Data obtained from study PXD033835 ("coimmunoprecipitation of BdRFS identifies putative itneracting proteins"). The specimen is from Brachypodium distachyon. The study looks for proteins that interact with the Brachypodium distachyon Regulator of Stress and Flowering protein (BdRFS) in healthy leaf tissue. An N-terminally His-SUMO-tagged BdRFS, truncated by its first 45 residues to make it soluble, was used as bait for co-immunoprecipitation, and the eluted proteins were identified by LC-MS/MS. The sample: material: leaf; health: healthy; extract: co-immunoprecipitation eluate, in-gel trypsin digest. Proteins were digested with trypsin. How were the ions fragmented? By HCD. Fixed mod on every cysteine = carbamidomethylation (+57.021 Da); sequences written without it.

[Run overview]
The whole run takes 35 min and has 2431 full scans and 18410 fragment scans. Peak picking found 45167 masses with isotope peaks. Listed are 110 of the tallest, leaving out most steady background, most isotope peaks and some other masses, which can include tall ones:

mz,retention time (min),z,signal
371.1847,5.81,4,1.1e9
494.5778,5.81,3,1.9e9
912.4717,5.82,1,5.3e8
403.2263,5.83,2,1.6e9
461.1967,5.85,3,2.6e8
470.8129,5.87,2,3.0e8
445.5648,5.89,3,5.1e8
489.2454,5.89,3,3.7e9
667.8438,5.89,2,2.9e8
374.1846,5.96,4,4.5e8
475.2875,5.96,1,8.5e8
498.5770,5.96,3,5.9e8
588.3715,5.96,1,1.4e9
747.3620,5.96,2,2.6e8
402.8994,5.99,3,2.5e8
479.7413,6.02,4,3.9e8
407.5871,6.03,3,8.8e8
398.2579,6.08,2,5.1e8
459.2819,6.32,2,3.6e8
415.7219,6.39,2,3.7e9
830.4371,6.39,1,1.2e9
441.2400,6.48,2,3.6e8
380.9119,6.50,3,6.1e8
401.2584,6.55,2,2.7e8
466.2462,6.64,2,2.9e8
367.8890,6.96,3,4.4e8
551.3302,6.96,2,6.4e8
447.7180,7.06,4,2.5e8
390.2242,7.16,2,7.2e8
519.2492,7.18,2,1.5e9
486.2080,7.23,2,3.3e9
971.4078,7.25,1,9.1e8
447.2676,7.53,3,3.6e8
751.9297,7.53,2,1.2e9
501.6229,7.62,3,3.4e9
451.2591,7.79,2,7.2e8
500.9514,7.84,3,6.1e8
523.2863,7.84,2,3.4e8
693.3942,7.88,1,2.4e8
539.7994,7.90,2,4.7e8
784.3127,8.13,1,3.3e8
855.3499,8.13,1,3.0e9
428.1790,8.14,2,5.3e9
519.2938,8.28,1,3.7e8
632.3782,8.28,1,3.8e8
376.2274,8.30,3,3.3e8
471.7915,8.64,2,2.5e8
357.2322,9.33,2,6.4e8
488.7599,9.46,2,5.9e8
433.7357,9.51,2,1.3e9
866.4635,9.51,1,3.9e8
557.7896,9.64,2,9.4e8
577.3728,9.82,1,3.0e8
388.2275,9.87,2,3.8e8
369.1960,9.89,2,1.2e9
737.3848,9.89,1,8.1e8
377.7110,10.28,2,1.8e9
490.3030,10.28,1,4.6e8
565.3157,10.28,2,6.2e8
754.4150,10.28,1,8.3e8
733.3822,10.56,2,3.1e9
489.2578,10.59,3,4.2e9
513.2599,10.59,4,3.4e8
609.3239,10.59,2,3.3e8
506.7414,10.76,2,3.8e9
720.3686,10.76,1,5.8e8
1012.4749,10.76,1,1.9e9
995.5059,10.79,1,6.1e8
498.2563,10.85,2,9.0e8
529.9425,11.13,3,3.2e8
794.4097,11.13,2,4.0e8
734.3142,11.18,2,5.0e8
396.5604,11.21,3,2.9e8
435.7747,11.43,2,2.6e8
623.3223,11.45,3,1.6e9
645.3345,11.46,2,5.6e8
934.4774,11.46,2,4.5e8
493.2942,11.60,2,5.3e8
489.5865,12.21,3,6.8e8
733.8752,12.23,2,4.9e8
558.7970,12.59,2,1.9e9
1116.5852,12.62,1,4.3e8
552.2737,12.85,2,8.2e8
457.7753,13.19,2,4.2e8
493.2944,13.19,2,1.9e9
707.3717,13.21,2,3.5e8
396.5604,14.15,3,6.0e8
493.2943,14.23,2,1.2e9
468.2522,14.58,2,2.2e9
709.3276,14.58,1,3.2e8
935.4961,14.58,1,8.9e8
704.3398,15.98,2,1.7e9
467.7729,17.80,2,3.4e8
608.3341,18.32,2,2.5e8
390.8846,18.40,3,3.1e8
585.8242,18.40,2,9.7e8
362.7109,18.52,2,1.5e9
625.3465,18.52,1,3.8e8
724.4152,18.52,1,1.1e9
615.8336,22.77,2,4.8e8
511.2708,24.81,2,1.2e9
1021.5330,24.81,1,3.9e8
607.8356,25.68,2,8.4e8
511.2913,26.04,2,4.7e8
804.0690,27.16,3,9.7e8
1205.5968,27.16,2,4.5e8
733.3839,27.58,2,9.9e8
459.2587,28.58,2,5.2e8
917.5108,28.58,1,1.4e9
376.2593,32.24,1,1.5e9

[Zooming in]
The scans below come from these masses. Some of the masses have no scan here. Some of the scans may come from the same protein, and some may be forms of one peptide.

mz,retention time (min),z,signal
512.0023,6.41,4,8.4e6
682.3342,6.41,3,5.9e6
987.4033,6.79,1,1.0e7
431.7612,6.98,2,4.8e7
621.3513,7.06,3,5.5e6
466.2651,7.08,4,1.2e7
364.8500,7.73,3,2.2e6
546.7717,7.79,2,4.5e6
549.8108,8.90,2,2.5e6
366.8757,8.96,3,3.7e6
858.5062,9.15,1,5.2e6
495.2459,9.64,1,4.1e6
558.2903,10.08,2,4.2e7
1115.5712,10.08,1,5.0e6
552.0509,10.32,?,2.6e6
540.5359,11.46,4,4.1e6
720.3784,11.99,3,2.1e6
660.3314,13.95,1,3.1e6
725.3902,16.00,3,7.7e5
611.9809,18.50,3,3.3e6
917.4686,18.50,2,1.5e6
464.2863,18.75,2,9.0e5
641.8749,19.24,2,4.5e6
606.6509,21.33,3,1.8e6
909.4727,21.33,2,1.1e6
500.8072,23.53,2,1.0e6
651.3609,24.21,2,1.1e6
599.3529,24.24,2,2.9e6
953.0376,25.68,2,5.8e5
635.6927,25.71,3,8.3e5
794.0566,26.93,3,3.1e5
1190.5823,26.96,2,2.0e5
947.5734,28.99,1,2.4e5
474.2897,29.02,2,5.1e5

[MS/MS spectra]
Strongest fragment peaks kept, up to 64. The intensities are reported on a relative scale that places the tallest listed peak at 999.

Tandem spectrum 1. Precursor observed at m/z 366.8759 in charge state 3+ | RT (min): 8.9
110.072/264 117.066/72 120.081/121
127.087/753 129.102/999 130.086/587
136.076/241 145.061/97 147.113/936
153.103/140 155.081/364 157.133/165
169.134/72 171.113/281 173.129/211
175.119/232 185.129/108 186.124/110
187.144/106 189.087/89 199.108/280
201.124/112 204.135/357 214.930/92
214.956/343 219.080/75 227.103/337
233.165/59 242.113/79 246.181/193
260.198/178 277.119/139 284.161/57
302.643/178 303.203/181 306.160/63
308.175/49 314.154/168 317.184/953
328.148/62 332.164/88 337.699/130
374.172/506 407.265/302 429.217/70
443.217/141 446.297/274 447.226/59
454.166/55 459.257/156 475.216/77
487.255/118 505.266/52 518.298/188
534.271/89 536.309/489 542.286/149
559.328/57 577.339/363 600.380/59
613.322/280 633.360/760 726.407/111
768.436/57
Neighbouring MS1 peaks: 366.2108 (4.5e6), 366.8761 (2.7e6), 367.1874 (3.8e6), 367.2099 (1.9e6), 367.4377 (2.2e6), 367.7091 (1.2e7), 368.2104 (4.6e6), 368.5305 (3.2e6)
Peaks accounted for: 175.119 = y1 +R | 306.160 = y2 +M | 443.217 = y3 +H | 542.286 = y4 +V | 613.322 = y5 +A | 726.407 = y6 +I | 185.129 = b2 +LA | 157.133 = a2 | 110.072 = imm(H)
Top candidate: LASTIAVHMR, probability 90%
From: Large ribosomal subunit protein uL13c (LOC100835720, I1HRK1)

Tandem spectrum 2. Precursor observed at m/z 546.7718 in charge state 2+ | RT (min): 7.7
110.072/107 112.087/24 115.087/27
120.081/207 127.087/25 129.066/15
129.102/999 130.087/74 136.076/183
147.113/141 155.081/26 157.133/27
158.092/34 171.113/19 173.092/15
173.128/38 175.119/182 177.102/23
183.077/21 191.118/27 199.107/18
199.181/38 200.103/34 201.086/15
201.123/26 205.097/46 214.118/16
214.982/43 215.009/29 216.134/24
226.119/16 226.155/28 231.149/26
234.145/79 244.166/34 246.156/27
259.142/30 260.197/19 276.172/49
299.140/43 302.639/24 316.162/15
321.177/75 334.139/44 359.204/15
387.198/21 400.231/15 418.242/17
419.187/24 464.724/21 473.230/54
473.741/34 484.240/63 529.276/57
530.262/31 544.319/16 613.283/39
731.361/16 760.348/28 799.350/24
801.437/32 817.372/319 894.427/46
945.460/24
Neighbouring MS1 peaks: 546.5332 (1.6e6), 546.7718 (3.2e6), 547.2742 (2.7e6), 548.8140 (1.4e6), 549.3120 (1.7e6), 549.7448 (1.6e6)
Peaks accounted for: 147.113 = y1 +K | 234.145 = y2 +S | 321.177 = y3 +S | 484.240 = y4 +Y | 613.283 = y5 +E | 760.348 = y6 +F | 817.372 = y7 +G | 945.460 = y8 +K | 276.172 = b2 +FK | 129.102 = y1-18 | 130.087 = y1-17 | 216.134 = y2-18 | 464.724 = y8-17^2 | 259.142 = b2-17 | 316.162 = b3-17 | 334.139 = internal GFE | 120.081 = imm(F) | 136.076 = imm(Y)
Top candidate: FKGFEYSSK, probability 99%
From: Adenylosuccinate synthetase, chloroplastic (LOC100841380, A0A0Q3J734)

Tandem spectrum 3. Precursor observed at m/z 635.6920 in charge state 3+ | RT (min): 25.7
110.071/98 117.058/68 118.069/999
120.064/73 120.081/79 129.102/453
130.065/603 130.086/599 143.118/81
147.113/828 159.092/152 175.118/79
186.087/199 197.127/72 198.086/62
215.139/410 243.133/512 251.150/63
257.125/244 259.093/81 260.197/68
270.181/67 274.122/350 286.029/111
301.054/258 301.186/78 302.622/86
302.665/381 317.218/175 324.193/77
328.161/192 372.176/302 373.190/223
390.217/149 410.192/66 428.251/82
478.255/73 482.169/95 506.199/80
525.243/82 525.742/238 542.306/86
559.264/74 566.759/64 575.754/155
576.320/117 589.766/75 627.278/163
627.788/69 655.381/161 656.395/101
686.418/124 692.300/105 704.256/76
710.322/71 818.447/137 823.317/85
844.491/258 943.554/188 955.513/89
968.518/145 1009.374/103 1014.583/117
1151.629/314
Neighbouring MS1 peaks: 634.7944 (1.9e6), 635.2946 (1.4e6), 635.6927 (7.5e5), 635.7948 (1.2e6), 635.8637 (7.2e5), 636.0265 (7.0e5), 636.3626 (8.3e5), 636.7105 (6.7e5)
Peaks accounted for: 175.118 = y1 +R | 542.306 = y6 | 655.381 = y7 +I | 818.447 = y8 +Y | 955.513 = y9 +H | 478.255 = y9^2 | 1151.629 = y11 +PV | 576.320 = y11^2 | 243.133 = b2 +IE | 372.176 = b3 +E | 215.139 = a2 | 270.181 = internal LVG | 110.071 = imm(H)
Top candidate: IEELVGIPVHYIGVGPGR, probability 90%
From: Adenylosuccinate synthetase, chloroplastic (LOC100841380, A0A0Q3J734)

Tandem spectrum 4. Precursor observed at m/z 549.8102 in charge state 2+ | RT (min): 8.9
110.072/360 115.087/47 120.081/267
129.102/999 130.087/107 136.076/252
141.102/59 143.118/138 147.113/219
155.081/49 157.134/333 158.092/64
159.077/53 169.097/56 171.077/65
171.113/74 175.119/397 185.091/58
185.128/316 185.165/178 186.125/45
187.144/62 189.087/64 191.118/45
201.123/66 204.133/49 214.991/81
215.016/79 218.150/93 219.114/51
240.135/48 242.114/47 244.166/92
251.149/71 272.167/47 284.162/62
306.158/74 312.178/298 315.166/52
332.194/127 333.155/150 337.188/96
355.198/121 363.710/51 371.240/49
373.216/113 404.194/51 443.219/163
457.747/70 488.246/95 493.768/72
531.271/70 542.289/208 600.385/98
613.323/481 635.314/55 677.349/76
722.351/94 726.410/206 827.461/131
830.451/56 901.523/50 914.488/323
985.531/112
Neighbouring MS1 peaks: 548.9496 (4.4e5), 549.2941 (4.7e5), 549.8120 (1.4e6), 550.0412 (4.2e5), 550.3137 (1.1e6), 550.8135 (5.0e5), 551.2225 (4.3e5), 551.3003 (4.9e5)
The same neutral mass as scan 1, in a different charge state and at about the same time. The peaks in common include that scan's b2, y1, y2, y3, y4, y5 and y6.
Peaks accounted for: 175.119 = y1 +R | 306.158 = y2 +M | 443.219 = y3 +H | 542.289 = y4 +V | 613.323 = y5 +A | 726.410 = y6 +I | 363.710 = y6^2 | 827.461 = y7 +T | 914.488 = y8 +S | 457.747 = y8^2 | 985.531 = y9 +A | 185.128 = b2 +LA | 158.092 = y1-17 | 355.198 = b4-18 | 157.134 = a2 | 244.166 = a3 | 143.118 = internal AV-28 | 159.077 = internal AS | 171.077 = internal ST-18 | 171.113 = internal AV | 189.087 = internal ST | 110.072 = imm(H)
Top candidate: LASTIAVHMR, probability 99%
From: Large ribosomal subunit protein uL13c (LOC100835720, I1HRK1)

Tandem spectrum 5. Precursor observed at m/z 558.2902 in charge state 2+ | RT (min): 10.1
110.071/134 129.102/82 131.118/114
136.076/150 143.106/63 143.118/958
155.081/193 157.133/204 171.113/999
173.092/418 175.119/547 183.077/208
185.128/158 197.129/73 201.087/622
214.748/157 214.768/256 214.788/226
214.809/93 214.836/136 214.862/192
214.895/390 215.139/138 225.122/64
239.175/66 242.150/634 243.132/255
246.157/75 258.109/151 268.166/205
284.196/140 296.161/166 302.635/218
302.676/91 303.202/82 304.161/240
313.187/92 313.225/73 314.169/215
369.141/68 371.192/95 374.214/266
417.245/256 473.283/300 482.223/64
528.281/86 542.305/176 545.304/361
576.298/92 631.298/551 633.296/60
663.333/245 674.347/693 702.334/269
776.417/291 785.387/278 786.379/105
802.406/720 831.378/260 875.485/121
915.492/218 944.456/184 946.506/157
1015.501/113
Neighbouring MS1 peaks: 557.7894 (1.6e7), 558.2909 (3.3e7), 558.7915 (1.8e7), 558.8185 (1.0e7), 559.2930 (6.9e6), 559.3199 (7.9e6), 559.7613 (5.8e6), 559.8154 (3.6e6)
Peaks accounted for: 175.119 = y1 +R | 304.161 = y2 +E | 417.245 = y3 +L | 545.304 = y4 +Q | 674.347 = y5 +E | 802.406 = y6 +Q | 915.492 = y7 +I | 201.087 = b2 +EA | 314.169 = b3 +I | 528.281 = y4-17 | 785.387 = y6-17 | 183.077 = b2-18 | 296.161 = b3-18 | 173.092 = a2 | 313.187 = internal AIQ | 371.192 = internal IQE
Top candidate: EAIQEQLER, probability 99%
From: ATP synthase subunit alpha, chloroplastic (atpA, A0A1S5QLE9)

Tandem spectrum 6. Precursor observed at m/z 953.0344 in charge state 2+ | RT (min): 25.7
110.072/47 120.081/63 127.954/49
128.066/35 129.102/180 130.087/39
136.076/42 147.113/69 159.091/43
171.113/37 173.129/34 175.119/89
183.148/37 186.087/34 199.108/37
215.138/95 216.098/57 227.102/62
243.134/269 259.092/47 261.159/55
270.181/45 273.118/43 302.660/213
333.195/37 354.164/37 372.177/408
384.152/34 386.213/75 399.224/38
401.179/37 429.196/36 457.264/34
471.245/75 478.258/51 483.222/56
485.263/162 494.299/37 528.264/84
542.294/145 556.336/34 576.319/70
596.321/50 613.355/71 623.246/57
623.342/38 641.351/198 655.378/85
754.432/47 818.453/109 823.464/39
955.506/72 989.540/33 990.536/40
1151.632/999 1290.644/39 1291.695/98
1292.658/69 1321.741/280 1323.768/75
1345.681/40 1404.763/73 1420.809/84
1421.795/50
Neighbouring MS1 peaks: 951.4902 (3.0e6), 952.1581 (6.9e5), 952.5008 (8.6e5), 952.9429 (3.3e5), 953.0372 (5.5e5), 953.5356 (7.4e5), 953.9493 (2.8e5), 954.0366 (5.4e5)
The same neutral mass as scan 3, in a different charge state and at about the same time. Recurring here: scan 3's y1, y6, y7, y8, y9, y9^2, y11 and y11^2.
Peaks accounted for: 175.119 = y1 +R | 386.213 = y4 +GPG | 542.294 = y6 +GV | 655.378 = y7 +I | 818.453 = y8 +Y | 955.506 = y9 +H | 478.258 = y9^2 | 1151.632 = y11 +PV | 576.319 = y11^2 | 1321.741 = y13 +GI | 243.134 = b2 +IE | 372.177 = b3 +E | 485.263 = b4 +L | 641.351 = b6 +VG | 754.432 = b7 +I | 823.464 = y16-17^2 | 354.164 = b3-18 | 623.342 = b6-18 | 215.138 = a2 | 457.264 = a4 | 613.355 = a6 | 171.113 = internal GI | 259.092 = internal EE | 270.181 = internal LVG | 399.224 = internal ELVG | 471.245 = internal EELV | 110.072 = imm(H) | 136.076 = imm(Y)
Top candidate: IEELVGIPVHYIGVGPGR, probability 99%
From: Adenylosuccinate synthetase, chloroplastic (LOC100841380, A0A0Q3J734)

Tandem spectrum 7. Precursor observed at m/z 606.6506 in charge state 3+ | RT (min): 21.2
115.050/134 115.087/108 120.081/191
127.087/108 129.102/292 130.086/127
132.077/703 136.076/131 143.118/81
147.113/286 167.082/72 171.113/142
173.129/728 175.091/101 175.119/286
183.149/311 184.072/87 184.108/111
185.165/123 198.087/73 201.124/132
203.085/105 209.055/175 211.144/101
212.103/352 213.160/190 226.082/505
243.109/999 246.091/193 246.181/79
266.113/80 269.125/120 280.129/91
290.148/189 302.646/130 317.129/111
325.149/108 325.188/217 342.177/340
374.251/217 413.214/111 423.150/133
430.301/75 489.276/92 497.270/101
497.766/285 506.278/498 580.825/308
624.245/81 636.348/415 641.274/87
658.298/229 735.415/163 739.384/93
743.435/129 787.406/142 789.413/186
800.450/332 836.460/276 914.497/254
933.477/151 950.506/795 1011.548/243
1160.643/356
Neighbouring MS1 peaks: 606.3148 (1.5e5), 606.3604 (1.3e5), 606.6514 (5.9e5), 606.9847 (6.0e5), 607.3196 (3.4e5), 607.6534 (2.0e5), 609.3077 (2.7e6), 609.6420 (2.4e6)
Peaks accounted for: 175.119 = y1 +R | 374.251 = y3 +AK | 489.276 = y4 +D | 636.348 = y5 +F | 735.415 = y6 +V | 836.460 = y7 +T | 950.506 = y8 +N | 1160.643 = y10 +PI | 580.825 = y10^2 | 243.109 = b2 +NQ | 342.177 = b3 +V | 413.214 = b4 +A | 658.298 = b6 +MN | 933.477 = y8-17 | 226.082 = b2-17 | 325.149 = b3-17 | 641.274 = b6-17 | 317.129 = internal AMN | 325.188 = internal NPI | 120.081 = imm(F)
Top candidate: NQVAMNPINTVFDAKR, probability 99%
From: Uncharacterized protein (LOC100843308, I1IHD0)

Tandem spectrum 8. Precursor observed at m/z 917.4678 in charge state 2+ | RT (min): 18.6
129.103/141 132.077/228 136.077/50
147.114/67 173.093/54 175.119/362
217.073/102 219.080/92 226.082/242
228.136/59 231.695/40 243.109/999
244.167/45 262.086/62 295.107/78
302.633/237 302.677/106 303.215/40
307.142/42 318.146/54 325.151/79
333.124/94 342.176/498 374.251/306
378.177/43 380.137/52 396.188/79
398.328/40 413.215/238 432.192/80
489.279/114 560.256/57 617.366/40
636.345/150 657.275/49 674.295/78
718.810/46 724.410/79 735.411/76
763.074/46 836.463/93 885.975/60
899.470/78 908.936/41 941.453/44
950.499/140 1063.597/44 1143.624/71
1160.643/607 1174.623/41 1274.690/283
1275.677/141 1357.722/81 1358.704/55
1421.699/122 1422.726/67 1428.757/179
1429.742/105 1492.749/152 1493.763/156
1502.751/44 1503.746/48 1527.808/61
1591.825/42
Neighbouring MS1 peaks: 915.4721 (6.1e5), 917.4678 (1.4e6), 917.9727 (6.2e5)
Against scan 7, this peptide measures about 15.99 Da heavier. Recurring here: scan 7's y1, y3, y4, y5, y6, y7, y8 and y10. Moved by the same mass: scan 7's b6 to 674.295.
Peaks accounted for: 175.119 = y1 +R | 303.215 = y2 +K | 374.251 = y3 +A | 489.279 = y4 +D | 636.345 = y5 +F | 735.411 = y6 +V | 836.463 = y7 +T | 950.499 = y8 +N | 1063.597 = y9 +I | 1160.643 = y10 +P | 1274.690 = y11 +N | 1421.699 = y12 +M(ox) | 1492.749 = y13 +A | 1591.825 = y14 +V | 243.109 = b2 +NQ | 342.176 = b3 +V | 413.215 = b4 +A | 560.256 = b5 +M(ox) | 674.295 = b6 +N | 1143.624 = y10-17 | 1357.722 = y12-64 | 1428.757 = y13-64 | 226.082 = b2-17 | 325.151 = b3-17 | 396.188 = b4-17 | 657.275 = b6-17 | 219.080 = internal AM(ox) | 228.136 = internal QV | 262.086 = internal M(ox)N | 318.146 = internal VAM(ox) | 333.124 = internal AM(ox)N | 432.192 = internal VAM(ox)N | 1493.763 = y13 13C
Top candidate: NQVAM(ox)NPINTVFDAKR, probability 99%
From: Uncharacterized protein (LOC100843308, I1IHD0)

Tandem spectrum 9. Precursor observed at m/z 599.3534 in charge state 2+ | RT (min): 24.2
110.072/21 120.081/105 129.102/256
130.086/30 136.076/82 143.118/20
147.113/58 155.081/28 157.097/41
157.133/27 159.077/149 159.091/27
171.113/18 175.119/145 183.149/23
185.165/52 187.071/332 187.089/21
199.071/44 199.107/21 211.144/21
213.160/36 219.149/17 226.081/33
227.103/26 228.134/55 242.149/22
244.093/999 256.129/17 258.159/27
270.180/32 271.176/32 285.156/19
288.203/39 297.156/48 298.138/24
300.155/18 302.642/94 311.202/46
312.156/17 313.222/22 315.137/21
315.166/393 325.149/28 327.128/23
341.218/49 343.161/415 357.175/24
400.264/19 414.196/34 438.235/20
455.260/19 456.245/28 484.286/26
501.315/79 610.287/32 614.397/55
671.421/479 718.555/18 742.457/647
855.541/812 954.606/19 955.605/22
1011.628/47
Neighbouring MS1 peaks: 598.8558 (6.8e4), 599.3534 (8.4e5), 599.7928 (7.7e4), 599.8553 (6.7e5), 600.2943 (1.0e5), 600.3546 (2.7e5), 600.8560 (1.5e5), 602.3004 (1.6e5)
Peaks accounted for: 175.119 = y1 +R | 288.203 = y2 +L | 501.315 = y4 +NV | 614.397 = y5 +I | 671.421 = y6 +G | 742.457 = y7 +A | 855.541 = y8 +I | 954.606 = y9 +V | 1011.628 = y10 +G | 187.071 = b2 +DA | 244.093 = b3 +G | 343.161 = b4 +V | 456.245 = b5 +I | 271.176 = y2-17 | 484.286 = y4-17 | 226.081 = b3-18 | 325.149 = b4-18 | 438.235 = b5-18 | 159.077 = a2 | 315.166 = a4 | 129.102 = internal GV-28 | 143.118 = internal GI-28 | 157.097 = internal GV | 171.113 = internal GI | 185.165 = internal VI-28 | 213.160 = internal VI | 228.134 = internal IN | 242.149 = internal IAG | 270.180 = internal GVI | 285.156 = internal GIN | 341.218 = internal AGVI | 955.605 = y9 13C
Top candidate: DAGVIAGINVLR, probability 99%
From: Uncharacterized protein (LOC100843308, I1IHD0)

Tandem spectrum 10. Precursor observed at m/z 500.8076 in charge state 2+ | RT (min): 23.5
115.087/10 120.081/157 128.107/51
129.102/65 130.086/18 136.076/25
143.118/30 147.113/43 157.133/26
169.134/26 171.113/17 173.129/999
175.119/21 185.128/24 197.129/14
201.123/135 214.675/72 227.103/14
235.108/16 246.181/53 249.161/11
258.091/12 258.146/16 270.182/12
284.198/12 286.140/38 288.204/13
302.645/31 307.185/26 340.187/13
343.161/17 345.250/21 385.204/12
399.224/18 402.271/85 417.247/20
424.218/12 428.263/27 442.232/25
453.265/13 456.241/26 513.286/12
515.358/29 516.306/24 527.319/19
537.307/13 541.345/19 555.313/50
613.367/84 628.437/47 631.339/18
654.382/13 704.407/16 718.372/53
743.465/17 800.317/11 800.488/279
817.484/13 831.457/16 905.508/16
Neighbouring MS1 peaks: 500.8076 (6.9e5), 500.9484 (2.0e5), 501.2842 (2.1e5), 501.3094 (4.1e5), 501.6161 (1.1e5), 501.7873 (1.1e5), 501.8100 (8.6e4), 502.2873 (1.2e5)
Peaks accounted for: 147.113 = y1 +K | 246.181 = y2 +V | 345.250 = y3 +V | 402.271 = y4 +G | 515.358 = y5 +I | 628.437 = y6 +L | 743.465 = y7 +D | 800.488 = y8 +G | 201.123 = b2 +SI | 258.146 = b3 +G | 129.102 = y1-18 | 130.086 = y1-17 | 173.129 = a2 | 143.118 = internal IG-28 | 171.113 = internal IG | 270.182 = internal IGV | 284.198 = internal LIG | 286.140 = internal IGD | 399.224 = internal IGDL
Top candidate: SIGDLIGVVK, probability 99%
From: Adenylosuccinate synthetase, chloroplastic (LOC100841380, A0A0Q3J734)

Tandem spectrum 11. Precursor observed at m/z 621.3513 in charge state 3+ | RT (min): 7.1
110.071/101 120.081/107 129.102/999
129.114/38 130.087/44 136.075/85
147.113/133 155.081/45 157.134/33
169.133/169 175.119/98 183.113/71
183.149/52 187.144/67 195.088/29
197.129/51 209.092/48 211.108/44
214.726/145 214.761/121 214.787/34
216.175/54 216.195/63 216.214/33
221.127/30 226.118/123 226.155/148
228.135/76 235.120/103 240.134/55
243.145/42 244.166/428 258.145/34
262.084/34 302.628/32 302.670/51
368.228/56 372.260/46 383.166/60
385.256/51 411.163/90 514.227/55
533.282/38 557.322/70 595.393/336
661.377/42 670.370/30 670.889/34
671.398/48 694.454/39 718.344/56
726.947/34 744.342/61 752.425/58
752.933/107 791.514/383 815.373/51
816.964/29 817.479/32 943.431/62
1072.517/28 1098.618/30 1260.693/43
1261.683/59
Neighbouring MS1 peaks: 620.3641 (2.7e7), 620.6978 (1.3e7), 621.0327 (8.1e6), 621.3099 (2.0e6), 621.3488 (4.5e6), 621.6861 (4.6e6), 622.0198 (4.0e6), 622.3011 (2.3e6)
Peaks accounted for: 175.119 = y1 +R | 385.256 = y3 +PI | 595.393 = y5 +PL | 791.514 = y7 +PV | 411.163 = b4 | 744.342 = b7 +PHV | 815.373 = b8 +A | 943.431 = b9 +Q | 368.228 = y3-17 | 383.166 = a4 | 533.282 = internal PHVAQ | 661.377 = internal PHVAQK | 110.071 = imm(H) | 129.114 = imm(R)
Top candidate: GSEHPHVAQKPVPLPIR, probability 98%
From: Large ribosomal subunit protein uL13c (LOC100835720, I1HRK1)

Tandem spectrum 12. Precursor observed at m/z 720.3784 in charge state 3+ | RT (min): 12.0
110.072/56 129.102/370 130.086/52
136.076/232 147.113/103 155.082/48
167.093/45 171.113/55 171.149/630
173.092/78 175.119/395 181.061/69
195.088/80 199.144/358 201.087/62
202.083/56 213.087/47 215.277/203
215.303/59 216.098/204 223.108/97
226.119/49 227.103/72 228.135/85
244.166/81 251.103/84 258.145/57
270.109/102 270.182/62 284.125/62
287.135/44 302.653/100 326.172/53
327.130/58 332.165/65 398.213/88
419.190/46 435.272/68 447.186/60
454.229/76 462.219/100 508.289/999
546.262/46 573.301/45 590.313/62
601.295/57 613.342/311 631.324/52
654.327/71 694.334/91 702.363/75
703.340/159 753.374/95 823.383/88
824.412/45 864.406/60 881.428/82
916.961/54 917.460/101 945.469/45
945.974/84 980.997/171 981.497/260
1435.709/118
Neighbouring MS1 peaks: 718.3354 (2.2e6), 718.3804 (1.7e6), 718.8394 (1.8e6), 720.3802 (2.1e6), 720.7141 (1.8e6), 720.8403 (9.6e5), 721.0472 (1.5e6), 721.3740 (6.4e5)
Peaks accounted for: 147.113 = y1 +K | 462.219 = y4 +GEE | 590.313 = y5 +K | 753.374 = y6 +Y | 881.428 = y7 +Q | 1435.709 = y12 | 916.961 = y16^2 | 945.469 = y17^2 +G | 980.997 = y18^2 +A | 654.327 = y18^3 | 199.144 = b2 +VV | 270.182 = b3 +A | 129.102 = y1-18 | 130.086 = y1-17 | 258.145 = y2-18 | 864.406 = y7-17 | 631.324 = b13-17^2 | 171.149 = a2 | 226.119 = internal AGP | 228.135 = internal VAG | 270.109 = internal PGD | 327.130 = internal GPGD | 136.076 = imm(Y) | 917.460 = y16^2 13C | 945.974 = y17^2 13C | 981.497 = y18^2 13C
Top candidate: VVAGPGDKPMINVQYKGEEK, probability 90%
From: Uncharacterized protein (LOC100843308, I1IHD0)

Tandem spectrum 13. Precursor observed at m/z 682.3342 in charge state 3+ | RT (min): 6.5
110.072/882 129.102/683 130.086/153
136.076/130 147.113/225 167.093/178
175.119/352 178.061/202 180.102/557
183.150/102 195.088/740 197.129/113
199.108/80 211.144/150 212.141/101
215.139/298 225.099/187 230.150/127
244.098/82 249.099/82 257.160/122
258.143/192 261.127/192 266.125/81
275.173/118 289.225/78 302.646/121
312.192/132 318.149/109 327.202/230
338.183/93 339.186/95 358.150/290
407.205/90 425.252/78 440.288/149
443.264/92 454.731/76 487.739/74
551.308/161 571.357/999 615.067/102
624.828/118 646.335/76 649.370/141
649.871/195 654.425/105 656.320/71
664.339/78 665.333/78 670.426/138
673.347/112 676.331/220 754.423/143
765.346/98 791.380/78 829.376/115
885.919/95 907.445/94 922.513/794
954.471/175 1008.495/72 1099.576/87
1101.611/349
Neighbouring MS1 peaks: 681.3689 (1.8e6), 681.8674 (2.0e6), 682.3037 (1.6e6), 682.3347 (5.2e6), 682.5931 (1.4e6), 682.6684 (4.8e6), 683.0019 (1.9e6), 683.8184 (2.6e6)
Peaks accounted for: 147.113 = y1 +K | 275.173 = y2 +Q | 1008.495 = y8 | 954.471 = y17^2 | 225.099 = b2 +HS | 454.731 = b9^2 | 765.346 = b14^2 | 829.376 = b15^2 +Q | 885.919 = b16^2 +L | 129.102 = y1-18 | 130.086 = y1-17 | 257.160 = y2-18 | 258.143 = y2-17 | 676.331 = p-18^3 | 110.072 = imm(H)
Top candidate: HSGRPGGMKEETFDQLQK, probability 90%
From: Large ribosomal subunit protein uL13c (LOC100835720, I1HRK1)

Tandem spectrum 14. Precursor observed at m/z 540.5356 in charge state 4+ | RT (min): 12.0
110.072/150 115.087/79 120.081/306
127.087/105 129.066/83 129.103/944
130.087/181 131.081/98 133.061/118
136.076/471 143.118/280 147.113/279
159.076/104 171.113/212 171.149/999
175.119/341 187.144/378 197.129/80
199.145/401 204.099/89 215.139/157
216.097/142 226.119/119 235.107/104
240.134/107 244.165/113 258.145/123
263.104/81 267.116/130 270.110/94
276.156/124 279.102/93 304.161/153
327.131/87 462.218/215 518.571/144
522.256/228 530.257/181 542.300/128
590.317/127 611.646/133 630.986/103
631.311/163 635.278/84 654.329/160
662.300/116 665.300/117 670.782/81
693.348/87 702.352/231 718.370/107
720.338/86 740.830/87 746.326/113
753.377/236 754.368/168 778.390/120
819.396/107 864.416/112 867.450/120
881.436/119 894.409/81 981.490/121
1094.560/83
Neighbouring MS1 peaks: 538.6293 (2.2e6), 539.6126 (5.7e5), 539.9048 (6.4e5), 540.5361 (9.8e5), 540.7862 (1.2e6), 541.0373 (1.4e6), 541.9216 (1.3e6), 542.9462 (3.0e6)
Same neutral mass as scan 12, at another charge and at about the same time. Shared peaks include that scan's b2, y1, y4, y5, y6, y7 and y18^3.
Peaks accounted for: 147.113 = y1 +K | 276.156 = y2 +E | 462.218 = y4 +GE | 590.317 = y5 +K | 753.377 = y6 +Y | 881.436 = y7 +Q | 1094.560 = y9 +NV | 718.370 = y12^2 +PMI | 611.646 = y16^3 | 654.329 = y18^3 +AG | 199.145 = b2 +VV | 129.103 = y1-18 | 130.087 = y1-17 | 258.145 = y2-18 | 864.416 = y7-17 | 171.149 = a2 | 226.119 = internal AGP | 270.110 = internal PGD | 327.131 = internal GPGD | 136.076 = imm(Y)
Top candidate: VVAGPGDKPMINVQYKGEEK, probability 99%
From: Uncharacterized protein (LOC100843308, I1IHD0)

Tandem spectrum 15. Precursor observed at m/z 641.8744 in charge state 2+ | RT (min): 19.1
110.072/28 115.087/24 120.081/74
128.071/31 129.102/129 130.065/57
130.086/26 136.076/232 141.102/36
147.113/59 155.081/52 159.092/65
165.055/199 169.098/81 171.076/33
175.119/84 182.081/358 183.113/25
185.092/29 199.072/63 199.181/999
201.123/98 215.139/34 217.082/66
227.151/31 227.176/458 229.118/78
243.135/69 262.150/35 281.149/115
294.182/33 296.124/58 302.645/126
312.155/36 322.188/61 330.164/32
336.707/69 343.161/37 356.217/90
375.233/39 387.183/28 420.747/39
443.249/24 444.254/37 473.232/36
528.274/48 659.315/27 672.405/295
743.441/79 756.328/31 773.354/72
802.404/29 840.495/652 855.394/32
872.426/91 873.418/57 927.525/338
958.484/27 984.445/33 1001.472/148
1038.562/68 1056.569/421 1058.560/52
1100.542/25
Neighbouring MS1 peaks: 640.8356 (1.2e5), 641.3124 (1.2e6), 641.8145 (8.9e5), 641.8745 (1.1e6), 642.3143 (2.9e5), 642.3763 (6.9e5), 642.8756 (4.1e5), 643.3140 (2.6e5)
Peaks accounted for: 175.119 = y1 +R | 262.150 = y2 +S | 375.233 = y3 +I | 672.405 = y6 +PSI | 336.707 = y6^2 | 743.441 = y7 +A | 840.495 = y8 +P | 420.747 = y8^2 | 927.525 = y9 +S | 1056.569 = y10 +E | 227.176 = b2 +LI | 356.217 = b3 +E | 443.249 = b4 +S | 1038.562 = y10-18 | 199.181 = a2 | 141.102 = internal PA-28 | 169.098 = internal PA | 183.113 = internal SI-18 | 185.092 = internal SP | 199.072 = internal ES-18 | 201.123 = internal SI | 215.139 = internal IE-28 | 217.082 = internal ES | 243.135 = internal IE | 312.155 = internal IES-18 | 330.164 = internal IES
Top candidate: LIESPAPSIISR, probability 99%
From: ATP synthase subunit alpha, chloroplastic (atpA, A0A1S5QLE9)
Probable second peptide in the scan: KSEQWNVEVY/2 at m/z 641.31, with 182.081 = y1 | 281.149 = y2 | 473.232 = b4 | 659.315 = b5 | 773.354 = b6 | 872.426 = b7 | 1001.472 = b8 | 1100.542 = b9

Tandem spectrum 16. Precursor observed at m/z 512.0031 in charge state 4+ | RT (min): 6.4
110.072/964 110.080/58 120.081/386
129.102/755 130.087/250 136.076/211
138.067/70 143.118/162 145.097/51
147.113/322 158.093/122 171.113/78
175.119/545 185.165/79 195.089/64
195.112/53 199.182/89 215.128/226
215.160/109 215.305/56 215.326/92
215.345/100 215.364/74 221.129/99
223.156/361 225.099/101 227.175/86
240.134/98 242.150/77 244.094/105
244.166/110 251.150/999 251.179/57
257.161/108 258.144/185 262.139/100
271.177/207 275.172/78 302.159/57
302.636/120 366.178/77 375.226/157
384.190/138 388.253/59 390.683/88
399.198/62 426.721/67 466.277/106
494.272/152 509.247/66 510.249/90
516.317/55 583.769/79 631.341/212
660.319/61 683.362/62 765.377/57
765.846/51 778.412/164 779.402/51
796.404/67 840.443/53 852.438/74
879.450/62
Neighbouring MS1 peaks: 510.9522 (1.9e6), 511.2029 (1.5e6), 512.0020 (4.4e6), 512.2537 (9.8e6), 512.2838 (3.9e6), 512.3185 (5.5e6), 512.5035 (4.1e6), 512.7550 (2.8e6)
Same neutral mass as scan 13, at another charge and at about the same time. The peaks in common include scan 13's b2, y1 and y2.
Peaks accounted for: 147.113 = y1 +K | 275.172 = y2 +Q | 388.253 = y3 +L | 516.317 = y4 +Q | 631.341 = y5 +D | 778.412 = y6 +F | 879.450 = y7 +T | 225.099 = b2 +HS | 390.683 = b8^2 | 583.769 = b11^2 +KEE | 129.102 = y1-18 | 130.087 = y1-17 | 257.161 = y2-18 | 258.144 = y2-17 | 510.249 = b10-18^2 | 110.072 = imm(H) | 120.081 = imm(F)
Top candidate: HSGRPGGMKEETFDQLQK, probability 99%
From: Large ribosomal subunit protein uL13c (LOC100835720, I1HRK1)

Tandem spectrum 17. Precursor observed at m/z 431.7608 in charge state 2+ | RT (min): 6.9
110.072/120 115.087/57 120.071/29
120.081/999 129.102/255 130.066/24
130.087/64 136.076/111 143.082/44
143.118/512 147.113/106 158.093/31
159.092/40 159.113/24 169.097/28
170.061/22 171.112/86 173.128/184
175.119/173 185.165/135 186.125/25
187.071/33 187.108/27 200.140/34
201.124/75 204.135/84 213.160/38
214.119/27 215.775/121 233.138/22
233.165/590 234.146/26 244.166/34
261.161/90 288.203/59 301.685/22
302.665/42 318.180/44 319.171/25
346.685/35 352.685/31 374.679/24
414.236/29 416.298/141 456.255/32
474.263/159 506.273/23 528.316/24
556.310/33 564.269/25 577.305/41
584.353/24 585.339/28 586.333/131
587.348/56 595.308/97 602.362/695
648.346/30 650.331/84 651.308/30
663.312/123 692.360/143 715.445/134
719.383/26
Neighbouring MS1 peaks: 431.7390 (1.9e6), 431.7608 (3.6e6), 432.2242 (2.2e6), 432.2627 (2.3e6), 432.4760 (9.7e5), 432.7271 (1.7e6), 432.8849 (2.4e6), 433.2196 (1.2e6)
Peaks accounted for: 147.113 = y1 +K | 416.298 = y3 +LR | 602.362 = y5 +GE | 301.685 = y5^2 | 715.445 = y6 +L | 261.161 = b2 +FL | 318.180 = b3 +G | 129.102 = y1-18 | 130.087 = y1-17 | 528.316 = y4-17 | 584.353 = y5-18 | 585.339 = y5-17 | 233.165 = a2 | 143.118 = internal LG-28 | 171.112 = internal LG | 187.071 = internal GE | 456.255 = internal GELR | 120.081 = imm(F)
Top candidate: FLGELRK, probability 80%
From: ATP synthase subunit alpha, chloroplastic (atpA, A0A1S5QLE9), if the peptide is right

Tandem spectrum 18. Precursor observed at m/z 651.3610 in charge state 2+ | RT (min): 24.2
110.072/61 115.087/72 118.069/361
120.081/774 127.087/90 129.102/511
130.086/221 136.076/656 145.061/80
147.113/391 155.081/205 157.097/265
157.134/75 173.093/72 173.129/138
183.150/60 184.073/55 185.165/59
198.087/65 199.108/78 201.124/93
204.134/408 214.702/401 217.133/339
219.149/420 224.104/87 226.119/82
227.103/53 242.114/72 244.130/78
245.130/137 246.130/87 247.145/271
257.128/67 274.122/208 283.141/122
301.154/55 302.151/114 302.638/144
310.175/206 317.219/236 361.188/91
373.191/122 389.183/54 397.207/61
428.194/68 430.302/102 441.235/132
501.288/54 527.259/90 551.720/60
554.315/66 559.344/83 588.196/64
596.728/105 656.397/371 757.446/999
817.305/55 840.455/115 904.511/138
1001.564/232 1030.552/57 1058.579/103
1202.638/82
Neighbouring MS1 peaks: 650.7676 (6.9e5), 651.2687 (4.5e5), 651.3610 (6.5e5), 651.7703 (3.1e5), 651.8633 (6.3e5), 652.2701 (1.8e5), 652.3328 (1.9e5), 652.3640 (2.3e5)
Peaks accounted for: 147.113 = y1 +K | 204.134 = y2 +G | 317.219 = y3 +L | 430.302 = y4 +L | 559.344 = y5 +E | 757.446 = y7 +PT | 904.511 = y8 +F | 1001.564 = y9 +P | 501.288 = y9^2 | 1058.579 = y10 +G | 1202.638 = y12 +GS | 157.097 = b2 +VG | 244.130 = b3 +S | 301.154 = b4 +G | 130.086 = y1-17 | 226.119 = b3-18 | 283.141 = b4-18 | 527.259 = b6-18 | 129.102 = a2 | 127.087 = internal GP-28 | 145.061 = internal GS | 155.081 = internal GP | 199.108 = internal PT | 217.133 = internal PF-28 | 224.104 = internal SGP-18 | 242.114 = internal SGP | 245.130 = internal PF | 302.151 = internal GPF | 389.183 = internal SGPF | 441.235 = internal PTEL | 554.315 = internal PTELL | 120.081 = imm(F)
Top candidate: VGSGPFPTELLGK, probability 99%
From: Adenylosuccinate synthetase, chloroplastic (LOC100841380, A0A0Q3J734)

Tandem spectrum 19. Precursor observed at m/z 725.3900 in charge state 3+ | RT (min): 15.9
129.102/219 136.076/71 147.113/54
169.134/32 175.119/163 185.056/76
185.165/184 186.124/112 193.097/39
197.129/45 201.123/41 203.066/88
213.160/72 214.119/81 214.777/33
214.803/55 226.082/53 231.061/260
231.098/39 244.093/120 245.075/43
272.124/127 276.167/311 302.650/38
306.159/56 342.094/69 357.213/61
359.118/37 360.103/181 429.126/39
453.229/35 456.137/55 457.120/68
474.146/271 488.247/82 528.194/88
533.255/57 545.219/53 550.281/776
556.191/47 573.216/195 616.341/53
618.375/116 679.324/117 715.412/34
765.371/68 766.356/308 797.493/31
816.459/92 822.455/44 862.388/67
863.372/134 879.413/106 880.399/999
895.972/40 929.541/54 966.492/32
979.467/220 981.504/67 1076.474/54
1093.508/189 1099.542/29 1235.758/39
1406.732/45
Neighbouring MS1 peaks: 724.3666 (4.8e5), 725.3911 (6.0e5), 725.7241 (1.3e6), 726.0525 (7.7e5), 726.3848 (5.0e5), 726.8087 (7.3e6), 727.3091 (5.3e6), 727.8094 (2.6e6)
Peaks accounted for: 147.113 = y1 +K | 966.492 = y8 | 1406.732 = y12 | 981.504 = y18^2 | 213.160 = b2 +VI | 357.213 = b4 +SG | 129.102 = y1-18 | 185.165 = a2 | 136.076 = imm(Y)
Top candidate: VISGPADKPMIVVQYKGEDK, probability 90%
From: Uncharacterized protein (LOC100825082, I1GLJ6)
Probable second peptide in the scan: DDENVNSQPFMR/2 at m/z 726.32, with 175.119 = y1 | 231.061 = b2 | 306.159 = y2 | 360.103 = b3 | 453.229 = y3 | 474.146 = b4 | 550.281 = y4 | 573.216 = b5 | 765.371 = y6 | 879.413 = y7

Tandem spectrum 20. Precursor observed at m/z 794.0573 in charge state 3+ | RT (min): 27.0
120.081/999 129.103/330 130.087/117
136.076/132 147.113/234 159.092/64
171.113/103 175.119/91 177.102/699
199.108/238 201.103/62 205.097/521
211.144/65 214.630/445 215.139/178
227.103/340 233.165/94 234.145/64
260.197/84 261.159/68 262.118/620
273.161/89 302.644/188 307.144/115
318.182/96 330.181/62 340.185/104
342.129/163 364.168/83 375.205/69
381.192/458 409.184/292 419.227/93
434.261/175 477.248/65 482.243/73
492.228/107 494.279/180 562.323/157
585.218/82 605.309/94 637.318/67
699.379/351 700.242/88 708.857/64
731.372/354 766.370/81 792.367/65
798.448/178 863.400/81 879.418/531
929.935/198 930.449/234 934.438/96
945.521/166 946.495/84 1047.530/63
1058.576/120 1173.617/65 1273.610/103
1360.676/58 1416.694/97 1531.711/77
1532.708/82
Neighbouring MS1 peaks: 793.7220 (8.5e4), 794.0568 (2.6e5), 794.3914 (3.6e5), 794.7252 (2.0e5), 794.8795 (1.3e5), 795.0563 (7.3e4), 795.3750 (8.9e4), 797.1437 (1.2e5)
Peaks accounted for: 147.113 = y1 +K | 260.197 = y2 +I | 434.261 = y4 +SS | 562.323 = y5 +Q | 699.379 = y6 +H | 798.448 = y7 +V | 945.521 = y8 +F | 1173.617 = y10 +DL | 1416.694 = y13 +GGE | 708.857 = y13^2 | 1531.711 = y14 +D | 766.370 = y14^2 | 879.418 = y16^2 +PE | 929.935 = y17^2 +T | 205.097 = b2 +GF | 262.118 = b3 +G | 409.184 = b4 +F | 129.103 = y1-18 | 130.087 = y1-17 | 605.309 = b6-18 | 177.102 = a2 | 381.192 = a4 | 171.113 = internal TP-28 | 199.108 = internal TP | 215.139 = internal IT | 227.103 = internal PE | 233.165 = internal FI-28 | 261.159 = internal FI | 318.182 = internal GFI | 342.129 = internal PED | 419.227 = internal GFIT | 585.218 = internal PEDGGE | 120.081 = imm(F) | 1532.708 = y14 13C
Top candidate: GFGFITPEDGGEDLFVHQSSIK, probability 99%
From: Uncharacterized protein (LOC100838449, A0A0Q3KMD2)

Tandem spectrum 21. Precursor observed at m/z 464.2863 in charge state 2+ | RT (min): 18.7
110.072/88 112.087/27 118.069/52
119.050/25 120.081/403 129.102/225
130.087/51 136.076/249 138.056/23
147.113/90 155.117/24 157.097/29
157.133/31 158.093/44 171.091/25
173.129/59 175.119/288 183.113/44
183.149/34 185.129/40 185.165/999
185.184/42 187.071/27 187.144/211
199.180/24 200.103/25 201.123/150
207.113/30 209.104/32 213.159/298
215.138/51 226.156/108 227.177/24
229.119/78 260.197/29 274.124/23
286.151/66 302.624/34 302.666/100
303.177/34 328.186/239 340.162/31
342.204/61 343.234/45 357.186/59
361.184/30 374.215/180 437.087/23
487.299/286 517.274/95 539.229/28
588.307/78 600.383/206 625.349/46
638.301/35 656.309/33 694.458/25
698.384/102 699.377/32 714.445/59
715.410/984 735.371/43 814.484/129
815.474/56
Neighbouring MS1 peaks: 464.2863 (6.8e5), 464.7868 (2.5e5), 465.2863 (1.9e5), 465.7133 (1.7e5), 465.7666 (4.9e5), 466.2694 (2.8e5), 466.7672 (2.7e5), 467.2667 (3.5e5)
Peaks accounted for: 175.119 = y1 +R | 303.177 = y2 +Q | 374.215 = y3 +A | 487.299 = y4 +L | 600.383 = y5 +I | 715.410 = y6 +D | 814.484 = y7 +V | 213.159 = b2 +LV | 328.186 = b3 +D | 158.093 = y1-17 | 286.151 = y2-17 | 357.186 = y3-17 | 698.384 = y6-17 | 185.165 = a2 | 157.133 = internal LA-28 | 185.129 = internal LA | 199.180 = internal IL-28 | 200.103 = internal AQ | 201.123 = internal DI-28 | 227.177 = internal IL | 229.119 = internal DI | 342.204 = internal DIL | 112.087 = imm(R-17)
Top candidate: LVDILAQR, probability 99%
From: Adenylosuccinate synthetase, chloroplastic (LOC100841380, A0A0Q3J734)

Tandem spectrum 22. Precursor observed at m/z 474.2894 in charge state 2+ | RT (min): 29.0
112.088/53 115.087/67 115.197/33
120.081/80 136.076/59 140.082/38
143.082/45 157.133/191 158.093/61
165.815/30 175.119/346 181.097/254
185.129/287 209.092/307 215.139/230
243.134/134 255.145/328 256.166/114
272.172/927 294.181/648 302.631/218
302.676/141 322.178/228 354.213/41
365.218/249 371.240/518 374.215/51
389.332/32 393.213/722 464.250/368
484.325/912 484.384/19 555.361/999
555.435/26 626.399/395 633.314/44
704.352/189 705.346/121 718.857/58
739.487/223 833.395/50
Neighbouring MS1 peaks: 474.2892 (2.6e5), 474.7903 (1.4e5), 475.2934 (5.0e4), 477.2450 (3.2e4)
Peaks accounted for: 175.119 = y1 +R | 272.172 = y2 +P | 371.240 = y3 +V | 484.325 = y4 +L | 555.361 = y5 +A | 626.399 = y6 +A | 739.487 = y7 +L | 209.092 = b2 +(pyro)-QP | 322.178 = b3 +L | 393.213 = b4 +A | 464.250 = b5 +A | 158.093 = y1-17 | 255.145 = y2-17 | 354.213 = y3-17 | 181.097 = a2 | 294.181 = a3 | 365.218 = a4 | 115.087 = internal AA-28 | 143.082 = internal AA | 157.133 = internal LA-28 | 185.129 = internal LA | 256.166 = internal LAA | 112.088 = imm(R-17)
Top candidate: (pyro)-QPLAALVPR, probability 99%
From: Large ribosomal subunit protein uL13c (LOC100835720, I1HRK1)

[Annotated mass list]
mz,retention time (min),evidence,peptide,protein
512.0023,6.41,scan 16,HSGRPGGMKEETFDQLQK,Large ribosomal subunit protein uL13c (I1HRK1)
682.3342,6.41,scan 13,HSGRPGGMKEETFDQLQK,Large ribosomal subunit protein uL13c (I1HRK1)
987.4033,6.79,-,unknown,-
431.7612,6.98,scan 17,FLGELRK (uncertain),"atpA, if the peptide is right"
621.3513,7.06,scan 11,GSEHPHVAQKPVPLPIR,Large ribosomal subunit protein uL13c (I1HRK1)
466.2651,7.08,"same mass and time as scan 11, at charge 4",GSEHPHVAQKPVPLPIR,Large ribosomal subunit protein uL13c (I1HRK1)
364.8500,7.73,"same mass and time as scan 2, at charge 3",FKGFEYSSK,"Adenylosuccinate synthetase, chloroplastic (A0A0Q3J734)"
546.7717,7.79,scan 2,FKGFEYSSK,"Adenylosuccinate synthetase, chloroplastic (A0A0Q3J734)"
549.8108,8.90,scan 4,LASTIAVHMR,Large ribosomal subunit protein uL13c (I1HRK1)
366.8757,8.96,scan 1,LASTIAVHMR,Large ribosomal subunit protein uL13c (I1HRK1)
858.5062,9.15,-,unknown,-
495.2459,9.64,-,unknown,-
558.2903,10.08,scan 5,EAIQEQLER,atpA
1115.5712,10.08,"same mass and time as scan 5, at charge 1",EAIQEQLER,atpA
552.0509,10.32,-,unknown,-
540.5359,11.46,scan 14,VVAGPGDKPMINVQYKGEEK,Uncharacterized protein (I1IHD0)
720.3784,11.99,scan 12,VVAGPGDKPMINVQYKGEEK,Uncharacterized protein (I1IHD0)
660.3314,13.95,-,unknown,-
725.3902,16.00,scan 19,VISGPADKPMIVVQYKGEDK,Uncharacterized protein (I1GLJ6)
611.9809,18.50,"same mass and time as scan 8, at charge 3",NQVAM(ox)NPINTVFDAKR,Uncharacterized protein (I1IHD0)
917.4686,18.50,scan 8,NQVAM(ox)NPINTVFDAKR,Uncharacterized protein (I1IHD0)
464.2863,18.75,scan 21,LVDILAQR,"Adenylosuccinate synthetase, chloroplastic (A0A0Q3J734)"
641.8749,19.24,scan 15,LIESPAPSIISR,atpA
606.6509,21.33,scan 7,NQVAMNPINTVFDAKR,Uncharacterized protein (I1IHD0)
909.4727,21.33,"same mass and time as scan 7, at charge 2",NQVAMNPINTVFDAKR,Uncharacterized protein (I1IHD0)
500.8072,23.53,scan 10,SIGDLIGVVK,"Adenylosuccinate synthetase, chloroplastic (A0A0Q3J734)"
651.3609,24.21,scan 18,VGSGPFPTELLGK,"Adenylosuccinate synthetase, chloroplastic (A0A0Q3J734)"
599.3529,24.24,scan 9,DAGVIAGINVLR,Uncharacterized protein (I1IHD0)
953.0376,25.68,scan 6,IEELVGIPVHYIGVGPGR,"Adenylosuccinate synthetase, chloroplastic (A0A0Q3J734)"
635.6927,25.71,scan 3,IEELVGIPVHYIGVGPGR,"Adenylosuccinate synthetase, chloroplastic (A0A0Q3J734)"
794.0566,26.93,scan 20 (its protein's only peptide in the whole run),GFGFITPEDGGEDLFVHQSSIK,Uncharacterized protein (A0A0Q3KMD2) (rests on one peptide)
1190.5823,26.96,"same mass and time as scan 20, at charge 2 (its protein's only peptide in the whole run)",GFGFITPEDGGEDLFVHQSSIK,Uncharacterized protein (A0A0Q3KMD2) (rests on one peptide)
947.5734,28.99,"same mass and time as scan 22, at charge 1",(pyro)-QPLAALVPR,Large ribosomal subunit protein uL13c (I1HRK1)
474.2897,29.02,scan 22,(pyro)-QPLAALVPR,Large ribosomal subunit protein uL13c (I1HRK1)

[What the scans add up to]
- Scans 1, 4, 11, 13, 16 and 22: 4 peptides of Large ribosomal subunit protein uL13c (LOC100835720, I1HRK1). These scans cover residues 50-58, 106-115, 155-172 and 205-221 of its 229 residues.
- Scans 2, 3, 6, 10, 18 and 21: 5 peptides of Adenylosuccinate synthetase, chloroplastic (LOC100841380, A0A0Q3J734). These scans cover residues 111-118, 265-273, 350-359, 365-377 and 494-511 of its 517 residues.
- Scans 5 and 15: 2 peptides of ATP synthase subunit alpha, chloroplastic (atpA, A0A1S5QLE9). These scans cover residues 129-140 and 492-500 of its 507 residues. Scan 17 may belong here too.
- Scans 7, 8, 9, 12 and 14: 3 peptides of Uncharacterized protein (LOC100843308, I1IHD0). These scans cover residues 60-75, 97-116 and 164-175 of its 648 residues.